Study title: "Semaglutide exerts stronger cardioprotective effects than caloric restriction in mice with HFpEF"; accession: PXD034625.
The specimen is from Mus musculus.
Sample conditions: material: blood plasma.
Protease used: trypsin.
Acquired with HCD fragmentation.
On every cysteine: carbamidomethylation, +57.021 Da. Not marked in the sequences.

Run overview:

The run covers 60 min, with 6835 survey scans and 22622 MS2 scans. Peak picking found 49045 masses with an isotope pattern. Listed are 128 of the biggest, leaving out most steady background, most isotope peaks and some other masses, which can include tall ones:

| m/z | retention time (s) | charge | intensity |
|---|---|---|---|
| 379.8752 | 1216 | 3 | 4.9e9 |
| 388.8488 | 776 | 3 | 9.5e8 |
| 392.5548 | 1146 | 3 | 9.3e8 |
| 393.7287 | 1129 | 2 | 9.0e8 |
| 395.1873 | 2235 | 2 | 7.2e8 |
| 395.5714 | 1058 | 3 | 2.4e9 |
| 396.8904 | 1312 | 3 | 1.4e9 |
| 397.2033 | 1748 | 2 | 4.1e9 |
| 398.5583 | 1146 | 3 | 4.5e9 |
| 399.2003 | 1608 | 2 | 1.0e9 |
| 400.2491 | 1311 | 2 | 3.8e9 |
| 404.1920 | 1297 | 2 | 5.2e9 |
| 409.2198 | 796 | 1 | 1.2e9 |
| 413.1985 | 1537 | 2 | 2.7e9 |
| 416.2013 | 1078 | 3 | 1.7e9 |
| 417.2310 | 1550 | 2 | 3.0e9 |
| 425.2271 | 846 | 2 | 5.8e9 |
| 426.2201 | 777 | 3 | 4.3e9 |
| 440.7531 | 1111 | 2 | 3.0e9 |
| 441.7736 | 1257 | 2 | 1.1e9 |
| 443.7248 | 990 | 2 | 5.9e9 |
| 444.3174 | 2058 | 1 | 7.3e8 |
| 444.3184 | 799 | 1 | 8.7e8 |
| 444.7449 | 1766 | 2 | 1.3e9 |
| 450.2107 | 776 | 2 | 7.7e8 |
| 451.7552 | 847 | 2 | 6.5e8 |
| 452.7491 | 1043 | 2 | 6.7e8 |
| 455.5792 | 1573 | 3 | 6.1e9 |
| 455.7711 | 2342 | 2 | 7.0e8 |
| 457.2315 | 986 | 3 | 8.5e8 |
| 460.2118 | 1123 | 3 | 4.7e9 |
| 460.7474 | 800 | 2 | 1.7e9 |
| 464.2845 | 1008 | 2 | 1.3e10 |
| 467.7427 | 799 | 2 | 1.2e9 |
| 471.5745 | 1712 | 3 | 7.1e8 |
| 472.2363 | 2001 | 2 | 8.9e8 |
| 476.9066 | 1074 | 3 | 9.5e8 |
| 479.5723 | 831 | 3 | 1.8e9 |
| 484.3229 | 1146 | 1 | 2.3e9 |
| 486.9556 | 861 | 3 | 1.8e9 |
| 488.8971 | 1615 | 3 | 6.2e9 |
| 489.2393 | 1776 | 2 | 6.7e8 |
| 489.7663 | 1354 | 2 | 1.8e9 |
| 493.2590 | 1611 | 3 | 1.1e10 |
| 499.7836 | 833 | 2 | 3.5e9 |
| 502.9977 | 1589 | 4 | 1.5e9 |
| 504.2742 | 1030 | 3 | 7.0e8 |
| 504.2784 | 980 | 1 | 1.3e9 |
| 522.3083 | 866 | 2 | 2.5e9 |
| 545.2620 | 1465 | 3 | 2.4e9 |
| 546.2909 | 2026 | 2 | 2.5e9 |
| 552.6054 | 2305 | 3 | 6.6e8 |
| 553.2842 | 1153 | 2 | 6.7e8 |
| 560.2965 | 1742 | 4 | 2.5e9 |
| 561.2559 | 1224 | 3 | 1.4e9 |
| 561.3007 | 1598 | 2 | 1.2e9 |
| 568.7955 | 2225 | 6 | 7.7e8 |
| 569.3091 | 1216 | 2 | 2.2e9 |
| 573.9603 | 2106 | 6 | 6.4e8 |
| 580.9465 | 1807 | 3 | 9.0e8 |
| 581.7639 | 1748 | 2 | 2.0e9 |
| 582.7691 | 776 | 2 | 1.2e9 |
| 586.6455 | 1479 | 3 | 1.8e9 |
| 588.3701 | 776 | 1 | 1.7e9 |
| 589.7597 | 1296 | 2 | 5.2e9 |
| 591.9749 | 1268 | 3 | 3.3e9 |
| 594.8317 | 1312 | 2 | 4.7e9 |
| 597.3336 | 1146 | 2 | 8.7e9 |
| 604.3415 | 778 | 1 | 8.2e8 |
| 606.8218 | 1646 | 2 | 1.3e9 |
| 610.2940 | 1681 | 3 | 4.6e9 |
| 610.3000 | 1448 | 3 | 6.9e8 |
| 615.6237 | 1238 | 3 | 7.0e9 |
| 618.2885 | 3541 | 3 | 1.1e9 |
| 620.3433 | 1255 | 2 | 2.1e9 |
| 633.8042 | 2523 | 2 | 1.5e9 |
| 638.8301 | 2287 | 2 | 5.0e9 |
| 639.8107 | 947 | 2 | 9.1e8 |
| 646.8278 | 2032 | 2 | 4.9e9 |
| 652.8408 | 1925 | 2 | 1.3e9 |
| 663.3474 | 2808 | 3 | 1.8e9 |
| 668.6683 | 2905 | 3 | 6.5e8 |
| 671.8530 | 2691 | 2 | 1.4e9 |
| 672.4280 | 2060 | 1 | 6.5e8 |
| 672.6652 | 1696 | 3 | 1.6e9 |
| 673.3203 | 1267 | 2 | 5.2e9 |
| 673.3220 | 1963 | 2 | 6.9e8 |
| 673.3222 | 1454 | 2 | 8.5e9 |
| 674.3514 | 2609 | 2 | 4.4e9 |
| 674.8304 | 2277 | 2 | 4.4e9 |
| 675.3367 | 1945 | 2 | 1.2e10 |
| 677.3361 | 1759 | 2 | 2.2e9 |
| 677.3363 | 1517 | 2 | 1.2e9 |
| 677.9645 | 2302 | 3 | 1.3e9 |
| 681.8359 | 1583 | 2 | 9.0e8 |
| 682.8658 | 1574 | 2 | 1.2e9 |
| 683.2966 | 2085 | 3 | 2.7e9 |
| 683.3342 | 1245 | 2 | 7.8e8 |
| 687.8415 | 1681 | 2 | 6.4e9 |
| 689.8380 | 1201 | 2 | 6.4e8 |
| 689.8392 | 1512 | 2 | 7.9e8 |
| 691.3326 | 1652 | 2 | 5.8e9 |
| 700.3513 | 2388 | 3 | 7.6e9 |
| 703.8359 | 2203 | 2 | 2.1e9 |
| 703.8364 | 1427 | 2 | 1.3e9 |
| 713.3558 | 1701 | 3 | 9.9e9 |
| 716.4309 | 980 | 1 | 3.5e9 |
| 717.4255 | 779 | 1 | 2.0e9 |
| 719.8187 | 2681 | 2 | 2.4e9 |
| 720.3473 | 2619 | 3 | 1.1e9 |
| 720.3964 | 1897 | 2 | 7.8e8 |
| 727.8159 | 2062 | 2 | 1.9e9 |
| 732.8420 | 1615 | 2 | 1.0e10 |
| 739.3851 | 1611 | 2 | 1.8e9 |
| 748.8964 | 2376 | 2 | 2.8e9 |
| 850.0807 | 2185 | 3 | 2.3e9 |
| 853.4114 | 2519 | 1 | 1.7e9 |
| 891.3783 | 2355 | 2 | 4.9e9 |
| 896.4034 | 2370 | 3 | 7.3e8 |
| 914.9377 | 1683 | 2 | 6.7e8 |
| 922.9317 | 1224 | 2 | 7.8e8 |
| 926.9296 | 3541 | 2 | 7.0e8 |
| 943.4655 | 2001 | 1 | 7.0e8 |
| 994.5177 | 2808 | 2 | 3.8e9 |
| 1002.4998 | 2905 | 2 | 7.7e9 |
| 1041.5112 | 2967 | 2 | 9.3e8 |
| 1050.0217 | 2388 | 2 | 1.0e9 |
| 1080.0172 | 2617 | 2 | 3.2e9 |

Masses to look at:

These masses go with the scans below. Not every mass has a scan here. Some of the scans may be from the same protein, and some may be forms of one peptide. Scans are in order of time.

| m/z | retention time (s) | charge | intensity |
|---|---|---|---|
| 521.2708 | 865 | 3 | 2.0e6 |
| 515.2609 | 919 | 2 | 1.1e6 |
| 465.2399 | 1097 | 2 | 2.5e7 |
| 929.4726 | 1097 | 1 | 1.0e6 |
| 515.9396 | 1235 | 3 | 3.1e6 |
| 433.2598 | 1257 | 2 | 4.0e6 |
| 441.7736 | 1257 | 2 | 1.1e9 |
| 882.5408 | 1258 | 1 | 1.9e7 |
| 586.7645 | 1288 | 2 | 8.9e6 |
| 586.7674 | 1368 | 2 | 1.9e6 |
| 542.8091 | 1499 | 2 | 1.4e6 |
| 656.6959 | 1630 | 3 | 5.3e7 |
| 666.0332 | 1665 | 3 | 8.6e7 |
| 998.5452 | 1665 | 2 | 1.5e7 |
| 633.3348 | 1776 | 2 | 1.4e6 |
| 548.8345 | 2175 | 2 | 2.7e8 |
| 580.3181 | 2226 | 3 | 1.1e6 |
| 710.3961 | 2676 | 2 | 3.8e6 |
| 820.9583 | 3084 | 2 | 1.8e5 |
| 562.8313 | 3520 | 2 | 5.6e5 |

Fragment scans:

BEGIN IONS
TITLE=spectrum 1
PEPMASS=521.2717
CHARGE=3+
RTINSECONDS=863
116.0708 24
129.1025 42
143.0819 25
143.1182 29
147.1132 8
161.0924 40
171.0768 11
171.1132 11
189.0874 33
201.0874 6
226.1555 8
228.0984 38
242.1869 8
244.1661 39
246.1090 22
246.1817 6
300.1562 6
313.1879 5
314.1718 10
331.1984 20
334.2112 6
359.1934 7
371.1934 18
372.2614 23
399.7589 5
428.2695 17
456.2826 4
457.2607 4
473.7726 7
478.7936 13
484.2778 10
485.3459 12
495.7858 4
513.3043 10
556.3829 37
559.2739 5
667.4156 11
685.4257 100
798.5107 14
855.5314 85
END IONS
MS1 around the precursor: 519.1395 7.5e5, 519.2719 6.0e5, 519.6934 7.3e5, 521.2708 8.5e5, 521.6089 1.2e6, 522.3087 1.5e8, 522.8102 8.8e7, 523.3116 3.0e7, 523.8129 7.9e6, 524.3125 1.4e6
Assignment: unidentified

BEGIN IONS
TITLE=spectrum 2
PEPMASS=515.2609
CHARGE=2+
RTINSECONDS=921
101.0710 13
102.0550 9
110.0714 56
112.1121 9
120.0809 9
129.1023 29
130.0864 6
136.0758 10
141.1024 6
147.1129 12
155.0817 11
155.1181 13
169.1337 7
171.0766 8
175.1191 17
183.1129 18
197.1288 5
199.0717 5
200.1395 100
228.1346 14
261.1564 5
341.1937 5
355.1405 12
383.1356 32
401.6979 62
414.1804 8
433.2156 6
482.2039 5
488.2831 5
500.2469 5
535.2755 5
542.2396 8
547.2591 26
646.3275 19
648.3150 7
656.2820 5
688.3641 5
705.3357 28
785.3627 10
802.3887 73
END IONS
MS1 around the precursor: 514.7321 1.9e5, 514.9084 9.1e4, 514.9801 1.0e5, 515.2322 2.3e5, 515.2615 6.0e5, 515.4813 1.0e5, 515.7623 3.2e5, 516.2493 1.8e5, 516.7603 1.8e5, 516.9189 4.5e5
Assignment: NLPGMQQNK
ID confidence: almost certain
Next best: none found
Identified fragments: 200.14: a2+; 802.39: y7+; 401.70: y7++; 129.10: y1-H2O+; 705.34: y6+; 228.13: b2+; 101.07: immonium Q; 147.11: y1+; 155.08: int. PG; 785.36: y7-NH3+; 542.24: int. PGMQQ; 414.18: int. PGMQ; 648.32: y5+; 130.09: y1-NH3+; 656.28: int. PGMQQN; 500.25: y4-NH3+; 261.16: y2+

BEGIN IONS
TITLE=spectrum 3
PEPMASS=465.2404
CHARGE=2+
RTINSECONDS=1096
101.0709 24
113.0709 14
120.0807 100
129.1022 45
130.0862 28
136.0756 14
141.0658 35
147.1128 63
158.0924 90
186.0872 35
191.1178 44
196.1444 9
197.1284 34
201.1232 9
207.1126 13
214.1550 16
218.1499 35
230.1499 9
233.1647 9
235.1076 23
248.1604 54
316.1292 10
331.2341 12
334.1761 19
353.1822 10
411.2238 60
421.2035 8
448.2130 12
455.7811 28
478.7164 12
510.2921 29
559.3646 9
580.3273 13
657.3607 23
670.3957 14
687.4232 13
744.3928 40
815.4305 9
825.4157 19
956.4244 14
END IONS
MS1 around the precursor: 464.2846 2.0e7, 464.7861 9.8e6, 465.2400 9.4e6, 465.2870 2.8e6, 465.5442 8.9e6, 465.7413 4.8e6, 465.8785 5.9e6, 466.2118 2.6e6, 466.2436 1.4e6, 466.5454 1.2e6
Assignment: NASFVYTK
ID confidence: almost certain
Next best: none found
Identified fragments: 120.08: immonium F; 158.09: a2+; 147.11: y1+; 411.22: y3+; 248.16: y2+; 129.10: y1-H2O+; 744.39: y6+; 186.09: b2+; 510.29: y4+; 130.09: y1-NH3+; 657.36: y5+; 235.11: int. SF; 334.18: int. SFV; 136.08: immonium Y; 207.11: int. SF-CO; 230.15: y2-H2O+; 815.43: y7+

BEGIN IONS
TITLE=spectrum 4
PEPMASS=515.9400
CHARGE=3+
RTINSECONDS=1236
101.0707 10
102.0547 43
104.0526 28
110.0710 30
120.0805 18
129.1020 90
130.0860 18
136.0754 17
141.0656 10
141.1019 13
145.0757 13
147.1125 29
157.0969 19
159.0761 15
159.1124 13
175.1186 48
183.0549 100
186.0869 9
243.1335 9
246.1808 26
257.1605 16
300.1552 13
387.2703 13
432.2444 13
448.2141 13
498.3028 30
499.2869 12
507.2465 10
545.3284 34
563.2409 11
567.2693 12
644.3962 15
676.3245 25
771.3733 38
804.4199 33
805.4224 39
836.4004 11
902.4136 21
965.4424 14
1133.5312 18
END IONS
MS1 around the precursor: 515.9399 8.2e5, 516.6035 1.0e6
Assignment: TGSRPASNMVIADVK
ID confidence: almost certain
Next best: none found
Identified fragments: 129.10: y1-H2O+; 771.37: b8+; 545.33: y5+; 147.11: y1+; 104.05: immonium M; 246.18: y2+; 902.41: b9+; 130.09: y1-NH3+; 644.40: y6+; 159.08: b2+; 432.24: y4+; 300.16: int. IAD; 141.07: b2-H2O+

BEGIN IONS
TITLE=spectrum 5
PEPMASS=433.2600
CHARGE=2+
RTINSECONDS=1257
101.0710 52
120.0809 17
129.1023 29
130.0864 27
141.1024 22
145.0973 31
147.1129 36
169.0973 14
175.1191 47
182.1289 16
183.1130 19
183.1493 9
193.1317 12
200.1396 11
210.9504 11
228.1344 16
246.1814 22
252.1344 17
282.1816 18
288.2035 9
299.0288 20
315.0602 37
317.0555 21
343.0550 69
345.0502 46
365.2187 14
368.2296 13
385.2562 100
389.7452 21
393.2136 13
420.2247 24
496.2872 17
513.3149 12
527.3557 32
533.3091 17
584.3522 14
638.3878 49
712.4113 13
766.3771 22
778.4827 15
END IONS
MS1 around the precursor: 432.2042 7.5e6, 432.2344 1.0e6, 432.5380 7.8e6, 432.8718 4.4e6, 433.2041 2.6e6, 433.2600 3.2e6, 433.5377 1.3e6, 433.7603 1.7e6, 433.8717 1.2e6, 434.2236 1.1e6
Assignment: NLQ(-17.03)PAIVK
ID confidence: highly likely
Next best: none found
Identified fragments: 638.39: y6+; 147.11: y1+; 527.36: y5+; 129.10: y1-H2O+; 130.09: y1-NH3+; 246.18: y2+; 228.13: b2+; 200.14: a2+

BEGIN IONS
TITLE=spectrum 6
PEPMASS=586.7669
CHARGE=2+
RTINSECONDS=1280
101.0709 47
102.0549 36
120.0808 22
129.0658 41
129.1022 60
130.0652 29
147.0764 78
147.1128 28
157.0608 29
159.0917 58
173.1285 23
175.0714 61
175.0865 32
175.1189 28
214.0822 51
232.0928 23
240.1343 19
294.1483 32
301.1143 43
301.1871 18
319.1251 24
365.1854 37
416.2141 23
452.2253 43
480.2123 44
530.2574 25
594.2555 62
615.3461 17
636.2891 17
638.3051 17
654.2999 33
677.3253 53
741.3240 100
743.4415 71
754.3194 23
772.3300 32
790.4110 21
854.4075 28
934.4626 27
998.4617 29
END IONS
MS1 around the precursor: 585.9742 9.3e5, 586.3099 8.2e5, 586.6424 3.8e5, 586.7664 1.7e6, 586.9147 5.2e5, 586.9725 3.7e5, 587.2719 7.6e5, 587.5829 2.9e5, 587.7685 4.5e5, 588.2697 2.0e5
Assignment: SSGSLFNN(+0.98)AM(+15.99)K
ID confidence: almost certain
Next best: none found
Identified fragments: 741.32: y6+; 147.08: a2+; 594.26: y5+; 175.07: b2+; 129.10: y1-H2O+; 677.33: y6-CH4SO+; 214.08: b3-H2O+; 480.21: y4+; 301.11: b4-H2O+; 365.19: y3+; 294.15: y2+; 157.06: b2-H2O+; 998.46: y9+; 854.41: y7+; 147.11: y1+; 934.46: y9-CH4SO+; 530.26: y5-CH4SO+; 319.13: b4+; 232.09: b3+; 416.21: y4-CH4SO+; 120.08: immonium F; 790.41: y7-CH4SO+; 301.19: y3-CH4SO+

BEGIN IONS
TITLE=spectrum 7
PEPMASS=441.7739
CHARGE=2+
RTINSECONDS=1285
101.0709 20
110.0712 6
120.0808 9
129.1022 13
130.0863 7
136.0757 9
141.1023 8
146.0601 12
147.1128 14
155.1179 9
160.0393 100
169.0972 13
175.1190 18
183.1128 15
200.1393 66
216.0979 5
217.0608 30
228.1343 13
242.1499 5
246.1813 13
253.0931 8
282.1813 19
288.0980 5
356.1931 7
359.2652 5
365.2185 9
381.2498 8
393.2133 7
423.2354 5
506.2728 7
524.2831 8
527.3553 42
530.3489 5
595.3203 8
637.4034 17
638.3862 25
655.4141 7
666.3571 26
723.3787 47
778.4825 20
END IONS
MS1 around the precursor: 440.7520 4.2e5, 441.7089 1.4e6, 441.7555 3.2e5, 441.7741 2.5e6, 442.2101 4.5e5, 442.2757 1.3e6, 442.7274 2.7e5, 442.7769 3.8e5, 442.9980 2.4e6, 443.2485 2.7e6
Relative to scan 5, the neutral mass is about 17.03 Da heavier. Shared peaks include that scan's b2+, y1+, y2+ and y5+. Moved by the same mass: that scan's y6+ to 655.41.
Assignment: NLQPAIVK
ID confidence: almost certain
Next best: none found
Identified fragments: 200.14: a2+; 527.36: y5+; 638.39: y6-NH3+; 101.07: immonium Q; 282.18: int. PAI; 147.11: y1+; 129.10: y1-H2O+; 228.13: b2+; 246.18: y2+; 381.25: int. PAIV; 524.28: b5+; 130.09: y1-NH3+; 655.41: y6+; 356.19: b3+; 506.27: b5-H2O+; 359.27: y3+

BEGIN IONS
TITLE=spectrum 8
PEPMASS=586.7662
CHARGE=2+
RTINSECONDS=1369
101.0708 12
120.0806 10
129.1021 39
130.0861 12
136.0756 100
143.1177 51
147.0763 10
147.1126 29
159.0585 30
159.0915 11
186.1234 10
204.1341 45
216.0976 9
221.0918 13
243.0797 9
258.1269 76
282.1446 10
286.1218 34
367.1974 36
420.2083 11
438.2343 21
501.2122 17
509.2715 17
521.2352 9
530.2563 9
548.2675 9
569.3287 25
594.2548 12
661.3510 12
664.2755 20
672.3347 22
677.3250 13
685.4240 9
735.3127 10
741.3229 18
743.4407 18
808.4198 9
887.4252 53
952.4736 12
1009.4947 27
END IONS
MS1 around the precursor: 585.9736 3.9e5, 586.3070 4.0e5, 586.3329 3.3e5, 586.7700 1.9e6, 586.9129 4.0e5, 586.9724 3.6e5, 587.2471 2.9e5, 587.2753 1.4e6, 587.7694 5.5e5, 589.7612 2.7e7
Assignment: SSGSLFN(+0.98)NAM(+15.99)K
ID confidence: about even
Next best: SSGSLFNN(+0.98)AM(+15.99)K (less likely)
Identified fragments for the leading candidate: 129.10: y1-H2O+; 147.11: y1+; 741.32: y6+; 677.33: y6-CH4SO+; 130.09: y1-NH3+; 594.25: y5+; 120.08: immonium F; 147.08: a2+; 530.26: y5-CH4SO+

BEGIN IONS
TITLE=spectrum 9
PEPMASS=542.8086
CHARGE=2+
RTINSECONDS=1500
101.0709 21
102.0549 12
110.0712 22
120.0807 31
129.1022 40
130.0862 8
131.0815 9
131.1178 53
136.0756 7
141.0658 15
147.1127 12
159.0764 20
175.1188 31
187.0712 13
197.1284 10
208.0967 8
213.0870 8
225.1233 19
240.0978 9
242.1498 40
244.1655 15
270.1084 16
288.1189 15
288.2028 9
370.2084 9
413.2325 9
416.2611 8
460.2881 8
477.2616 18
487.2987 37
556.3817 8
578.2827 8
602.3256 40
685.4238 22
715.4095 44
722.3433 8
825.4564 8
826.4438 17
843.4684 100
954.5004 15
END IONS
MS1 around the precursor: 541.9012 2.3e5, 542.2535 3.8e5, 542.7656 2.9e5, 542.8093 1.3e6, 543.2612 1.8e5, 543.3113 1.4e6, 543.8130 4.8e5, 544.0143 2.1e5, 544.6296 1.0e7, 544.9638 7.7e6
Assignment: LQQLDAQLR
ID confidence: almost certain
Next best: none found
Identified fragments: 843.47: y7+; 715.41: y6+; 602.33: y5+; 242.15: b2+; 487.30: y4+; 175.12: y1+; 101.07: immonium Q; 159.08: int. DA-CO; 225.12: b2-NH3+; 477.26: y8-H2O++; 826.44: y7-NH3+; 954.50: y8-NH3+; 187.07: int. DA; 370.21: b3+; 413.23: y7-H2O++; 288.20: y2+; 825.46: y7-H2O+; 416.26: y3+

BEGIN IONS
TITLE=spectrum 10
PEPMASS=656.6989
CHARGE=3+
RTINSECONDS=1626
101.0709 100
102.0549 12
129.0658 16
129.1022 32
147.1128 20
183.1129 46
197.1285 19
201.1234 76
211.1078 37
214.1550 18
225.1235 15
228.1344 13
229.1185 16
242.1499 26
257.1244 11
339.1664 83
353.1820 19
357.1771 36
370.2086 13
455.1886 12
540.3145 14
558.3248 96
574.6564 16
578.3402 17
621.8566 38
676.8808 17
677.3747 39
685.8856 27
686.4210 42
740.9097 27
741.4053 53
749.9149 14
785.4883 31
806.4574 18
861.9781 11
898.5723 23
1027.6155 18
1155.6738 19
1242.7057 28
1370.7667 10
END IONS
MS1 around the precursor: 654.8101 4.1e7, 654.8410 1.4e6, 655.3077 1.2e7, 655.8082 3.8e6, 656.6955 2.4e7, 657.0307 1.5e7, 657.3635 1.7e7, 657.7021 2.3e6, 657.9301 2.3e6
Assignment: EVQLQQSGAELVKPGASVK
ID confidence: almost certain
Next best: none found
Identified fragments: 101.07: immonium Q; 558.32: y6+; 339.17: b3-H2O+; 201.12: a2+; 741.41: y15-NH3++; 686.42: y7+; 677.37: y14-NH3++; 621.86: y13++; 211.11: b2-H2O+; 357.18: b3+; 129.10: y1-H2O+; 785.49: y8+; 1242.71: y13+; 685.89: y14++; 740.91: y15-H2O++; 242.15: int. QL; 898.57: y9+; 147.11: y1+; 1155.67: y12+; 1027.62: y10+; 214.16: int. QL-CO; 806.46: y16++; 676.88: y14-H2O++; 578.34: y12++; 229.12: b2+; 129.07: int. GA; 540.31: y6-H2O+; 749.91: y15++; 228.13: int. VQ; 370.21: int. QLQ; 102.05: a1+; 257.12: int. QQ; 861.98: y17-NH3++; 1370.77: y14+

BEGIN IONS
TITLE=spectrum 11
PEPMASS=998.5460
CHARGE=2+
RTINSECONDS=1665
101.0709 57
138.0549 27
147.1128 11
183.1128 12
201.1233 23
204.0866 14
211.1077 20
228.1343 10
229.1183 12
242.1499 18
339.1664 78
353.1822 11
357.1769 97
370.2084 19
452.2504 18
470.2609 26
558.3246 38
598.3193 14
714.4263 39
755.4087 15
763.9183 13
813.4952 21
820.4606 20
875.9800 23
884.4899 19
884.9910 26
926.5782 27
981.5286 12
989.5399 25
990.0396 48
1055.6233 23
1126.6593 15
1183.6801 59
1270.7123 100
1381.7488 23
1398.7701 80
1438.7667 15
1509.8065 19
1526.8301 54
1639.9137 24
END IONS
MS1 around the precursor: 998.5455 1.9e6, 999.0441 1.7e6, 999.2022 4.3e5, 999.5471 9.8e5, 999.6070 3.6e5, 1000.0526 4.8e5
Compared with scan 10, the neutral mass is about 28.00 Da heavier. Recurring here: scan 10's b2+, b3+, y1+ and y6+. Shifted by that mass: that scan's y7+ to 714.43, y8+ to 813.50, y9+ to 926.58, y10+ to 1055.62, y12+ to 1183.68.
Assignment: EVQLQQSGAELVK(+27.99)PGASVK
ID confidence: highly likely
Next best: none found
Identified fragments: 1270.71: y13+; 357.18: b3+; 1398.77: y14+; 339.17: b3-H2O+; 1183.68: y12+; 101.07: immonium Q; 1526.83: y15+; 990.04: prec-NH3++; 714.43: y7+; 558.32: y6+; 926.58: y9+; 470.26: b4+; 884.99: y17++ 13C; 989.54: prec-H2O++; 1639.91: y16+; 1381.75: y14-NH3+; 1055.62: y10+; 201.12: a2+; 875.98: y17-NH3++; 813.50: y8+; 820.46: y16++; 211.11: b2-H2O+; 1509.81: y15-NH3+; 884.49: y17++; 370.21: int. QLQ; 242.15: int. QL; 452.25: b4-H2O+; 1438.77: b13+; 1126.66: y11+; 755.41: y15-NH3++; 598.32: b5+; 763.92: y15++; 229.12: b2+; 147.11: y1+; 228.13: int. VQ

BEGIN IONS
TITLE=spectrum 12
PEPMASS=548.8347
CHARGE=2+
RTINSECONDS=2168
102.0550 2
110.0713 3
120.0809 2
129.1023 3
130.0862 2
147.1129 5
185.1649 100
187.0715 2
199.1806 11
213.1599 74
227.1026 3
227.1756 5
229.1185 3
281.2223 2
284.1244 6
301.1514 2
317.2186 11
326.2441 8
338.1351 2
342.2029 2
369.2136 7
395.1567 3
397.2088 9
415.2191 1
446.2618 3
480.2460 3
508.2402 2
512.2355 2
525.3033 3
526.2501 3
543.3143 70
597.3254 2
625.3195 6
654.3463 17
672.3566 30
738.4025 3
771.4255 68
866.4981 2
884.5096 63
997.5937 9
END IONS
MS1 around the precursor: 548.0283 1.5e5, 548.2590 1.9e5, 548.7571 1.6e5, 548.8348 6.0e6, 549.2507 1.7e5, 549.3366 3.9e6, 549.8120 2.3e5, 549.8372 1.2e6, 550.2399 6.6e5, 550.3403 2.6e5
Assignment: VLIVEPEGIK
ID confidence: almost certain
Next best: none found
Identified fragments: 185.16: a2+; 213.16: b2+; 543.31: y5+; 771.43: y7+; 884.51: y8+; 672.36: y6+; 654.35: y6-H2O+; 317.22: y3+; 199.18: int. LI-CO; 397.21: int. PEGI; 997.59: y9+; 326.24: b3+; 284.12: int. PEG; 147.11: y1+; 227.18: int. LI; 227.10: int. EP; 129.10: y1-H2O+; 229.12: int. VE; 446.26: y4+; 525.30: y5-H2O+; 130.09: y1-NH3+; 342.20: int. IVE; 102.06: immonium E; 187.07: int. EG; 866.50: y8-H2O+

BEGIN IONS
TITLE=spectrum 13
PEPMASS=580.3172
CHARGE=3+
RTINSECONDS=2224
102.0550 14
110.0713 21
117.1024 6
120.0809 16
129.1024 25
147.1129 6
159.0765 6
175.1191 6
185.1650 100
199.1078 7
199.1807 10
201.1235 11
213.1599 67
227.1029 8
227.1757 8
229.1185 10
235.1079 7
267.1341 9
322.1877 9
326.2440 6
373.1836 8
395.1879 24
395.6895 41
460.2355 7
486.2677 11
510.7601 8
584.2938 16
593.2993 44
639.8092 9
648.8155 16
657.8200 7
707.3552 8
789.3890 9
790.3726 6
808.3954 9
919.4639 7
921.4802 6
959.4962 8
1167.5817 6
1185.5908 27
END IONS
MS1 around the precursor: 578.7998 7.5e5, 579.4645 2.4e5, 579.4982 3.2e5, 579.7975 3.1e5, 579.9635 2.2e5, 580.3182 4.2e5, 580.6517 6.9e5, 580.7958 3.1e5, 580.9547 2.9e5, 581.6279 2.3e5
Compared with scan 12, the neutral mass is about 642.27 Da heavier. Recurring here: that scan's b2+ and b3+. Shifted by that mass: that scan's y1+ to 789.39 (y6+ here), y3+ to 959.50 (y8+ here), y5+ to 1185.59 (y10+ here).
Assignment: VLIVEPEGIKQEHTF
ID confidence: almost certain
Next best: none found
Identified fragments: 185.17: a2+; 213.16: b2+; 593.30: y10++; 1185.59: y10+; 110.07: immonium H; 584.29: y10-H2O++; 648.82: y11-H2O++; 120.08: immonium F; 102.06: immonium E; 201.12: int. VE-CO; 229.12: int. VE; 199.18: int. LI-CO; 267.13: y2+; 789.39: y6+; 227.18: int. LI; 227.10: int. EP; 707.36: y12++; 959.50: y8+; 657.82: y11++; 199.11: int. EP-CO; 1167.58: y10-H2O+; 326.24: b3+

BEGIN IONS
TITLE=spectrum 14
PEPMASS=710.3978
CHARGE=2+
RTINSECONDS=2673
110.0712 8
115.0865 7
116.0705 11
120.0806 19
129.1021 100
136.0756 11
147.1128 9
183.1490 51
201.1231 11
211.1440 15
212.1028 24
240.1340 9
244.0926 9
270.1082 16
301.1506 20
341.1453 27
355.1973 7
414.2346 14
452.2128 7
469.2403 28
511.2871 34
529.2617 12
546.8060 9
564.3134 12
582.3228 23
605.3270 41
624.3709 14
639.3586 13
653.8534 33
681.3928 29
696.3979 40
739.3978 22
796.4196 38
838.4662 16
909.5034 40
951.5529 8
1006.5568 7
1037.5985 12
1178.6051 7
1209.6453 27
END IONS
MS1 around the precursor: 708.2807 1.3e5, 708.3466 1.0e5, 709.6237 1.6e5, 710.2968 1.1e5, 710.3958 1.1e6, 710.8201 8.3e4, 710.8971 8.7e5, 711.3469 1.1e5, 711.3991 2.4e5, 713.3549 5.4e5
Assignment: LVDIKGDPIPNE(-18.01)K
ID confidence: less likely
Next best: none found
Identified fragments: 129.10: y1-H2O+; 653.85: y12++; 469.24: y4+; 582.32: y5+; 838.47: b8+; 564.31: y5-H2O+; 240.13: y2-H2O+; 147.11: y1+; 546.81: y10++; 951.55: b9+; 452.21: y4-NH3+

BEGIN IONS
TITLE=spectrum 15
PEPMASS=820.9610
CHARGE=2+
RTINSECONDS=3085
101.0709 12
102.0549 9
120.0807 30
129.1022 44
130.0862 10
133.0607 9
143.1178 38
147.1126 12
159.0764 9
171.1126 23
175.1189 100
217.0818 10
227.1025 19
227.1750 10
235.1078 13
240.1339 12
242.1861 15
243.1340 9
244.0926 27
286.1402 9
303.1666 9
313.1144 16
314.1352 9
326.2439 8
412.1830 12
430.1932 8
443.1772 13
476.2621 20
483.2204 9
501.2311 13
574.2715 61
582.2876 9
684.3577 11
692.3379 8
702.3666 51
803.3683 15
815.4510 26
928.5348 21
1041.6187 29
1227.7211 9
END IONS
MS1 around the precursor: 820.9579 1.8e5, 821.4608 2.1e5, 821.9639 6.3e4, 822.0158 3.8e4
Assignment: AVDQSVLLLKPESEL
ID confidence: almost certain
Next best: none found
Identified fragments: 574.27: y5+; 702.37: y6+; 143.12: a2+; 1041.62: y9+; 244.09: int. DQ; 815.45: y7+; 171.11: b2+; 928.53: y8+; 227.10: int. PE; 242.19: int. LK; 501.23: b5+; 443.18: int. PESE; 101.07: immonium Q; 684.36: y6-H2O+; 217.08: int. ES; 227.18: int. LL; 1227.72: y11+; 483.22: b5-H2O+; 314.14: int. PES; 582.29: b6-H2O+; 286.14: b3+; 243.13: y2-H2O+; 102.05: immonium E; 430.19: int. VDQS; 326.24: int. VLL

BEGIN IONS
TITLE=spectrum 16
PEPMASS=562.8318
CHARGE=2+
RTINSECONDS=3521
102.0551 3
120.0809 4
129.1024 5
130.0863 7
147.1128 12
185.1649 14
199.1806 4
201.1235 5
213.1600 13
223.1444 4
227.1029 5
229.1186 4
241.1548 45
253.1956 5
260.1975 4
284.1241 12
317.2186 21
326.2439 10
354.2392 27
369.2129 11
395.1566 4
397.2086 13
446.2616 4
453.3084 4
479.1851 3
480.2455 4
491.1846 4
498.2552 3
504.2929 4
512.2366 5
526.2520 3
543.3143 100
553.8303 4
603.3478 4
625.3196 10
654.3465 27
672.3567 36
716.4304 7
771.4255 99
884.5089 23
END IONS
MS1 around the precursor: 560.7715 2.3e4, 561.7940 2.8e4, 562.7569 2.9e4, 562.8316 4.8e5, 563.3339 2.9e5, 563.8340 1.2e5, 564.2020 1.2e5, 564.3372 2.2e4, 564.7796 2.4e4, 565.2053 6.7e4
Against scan 12, this peptide measures about 27.99 Da heavier. The peaks in common include that scan's y1+, y3+, y4+, y5+, y6+, y7+ and y8+. Shifted by that mass: scan 12's b2+ to 241.15, b3+ to 354.24.
Assignment: (+27.99)-VLIVEPEGIK
ID confidence: highly likely
Next best: none found
Identified fragments: 543.31: y5+; 771.43: y7+; 241.15: b2+; 672.36: y6+; 354.24: b3+; 654.35: y6-H2O+; 884.51: y8+; 317.22: y3+; 213.16: a2+; 397.21: int. PEGI; 147.11: y1+; 284.12: int. PEG; 326.24: a3+; 130.09: y1-NH3+; 129.10: y1-H2O+; 227.10: int. EP; 201.12: int. VE-CO; 223.14: b2-H2O+; 446.26: y4+; 229.12: int. VE; 553.83: prec-H2O++; 260.20: y2+; 453.31: b4+; 102.06: immonium E

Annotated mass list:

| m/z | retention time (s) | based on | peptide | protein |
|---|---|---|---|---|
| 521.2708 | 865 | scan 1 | unassigned | - |
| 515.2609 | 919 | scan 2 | NLPGMQQNK | Mug1 |
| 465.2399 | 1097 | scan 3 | NASFVYTK | Mug1 |
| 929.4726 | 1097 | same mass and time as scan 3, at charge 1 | NASFVYTK | Mug1 |
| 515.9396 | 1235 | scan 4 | TGSRPASNMVIADVK | Mug1 (or a close relative) |
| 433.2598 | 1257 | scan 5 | NLQ(-17.03)PAIVK | Mug1 (or a close relative) |
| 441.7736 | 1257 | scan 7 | NLQPAIVK | Mug1 (or a close relative) |
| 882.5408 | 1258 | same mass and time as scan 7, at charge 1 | NLQPAIVK | Mug1 (or a close relative) |
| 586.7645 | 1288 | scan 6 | SSGSLFNN(+0.98)AM(+15.99)K | Mug1 |
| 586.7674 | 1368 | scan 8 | SSGSLFN(+0.98)NAM(+15.99)K (only a guess) | Mug1, if the peptide is right |
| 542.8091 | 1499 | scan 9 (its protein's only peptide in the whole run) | LQQLDAQLR | Angptl6 (rests on one peptide) |
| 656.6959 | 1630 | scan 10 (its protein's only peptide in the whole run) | EVQLQQSGAELVKPGASVK | Igh (rests on one peptide) |
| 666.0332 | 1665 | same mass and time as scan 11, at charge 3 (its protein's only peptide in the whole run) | EVQLQQSGAELVK(+27.99)PGASVK | Igh (rests on one peptide) |
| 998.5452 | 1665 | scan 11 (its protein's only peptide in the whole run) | EVQLQQSGAELVK(+27.99)PGASVK | Igh (rests on one peptide) |
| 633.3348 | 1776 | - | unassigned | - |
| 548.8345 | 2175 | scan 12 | VLIVEPEGIK | Mug1 (or a close relative) |
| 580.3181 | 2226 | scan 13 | VLIVEPEGIKQEHTF | Mug1 (or a close relative) |
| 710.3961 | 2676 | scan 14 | LVDIKGDPIPNE(-18.01)K (only a guess) | Mug1, if the peptide is right |
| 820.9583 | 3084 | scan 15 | AVDQSVLLLKPESEL | Mug1 |
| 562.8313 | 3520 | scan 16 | (+27.99)-VLIVEPEGIK | Mug1 (or a close relative) |

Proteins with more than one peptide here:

- Scans 2, 3, 4, 5, 6, 7, 12, 13, 15 and 16: 8 peptides of Murinoglobulin-1 (Mug1, P28665). These scans cover residues 591-605, 612-620, 904-918, 1084-1094, 1142-1149, 1372-1386 and 1443-1450 of its 1476 residues. 4 of the peptides could also come from a close relative. Scans 8 and 14 may belong here too.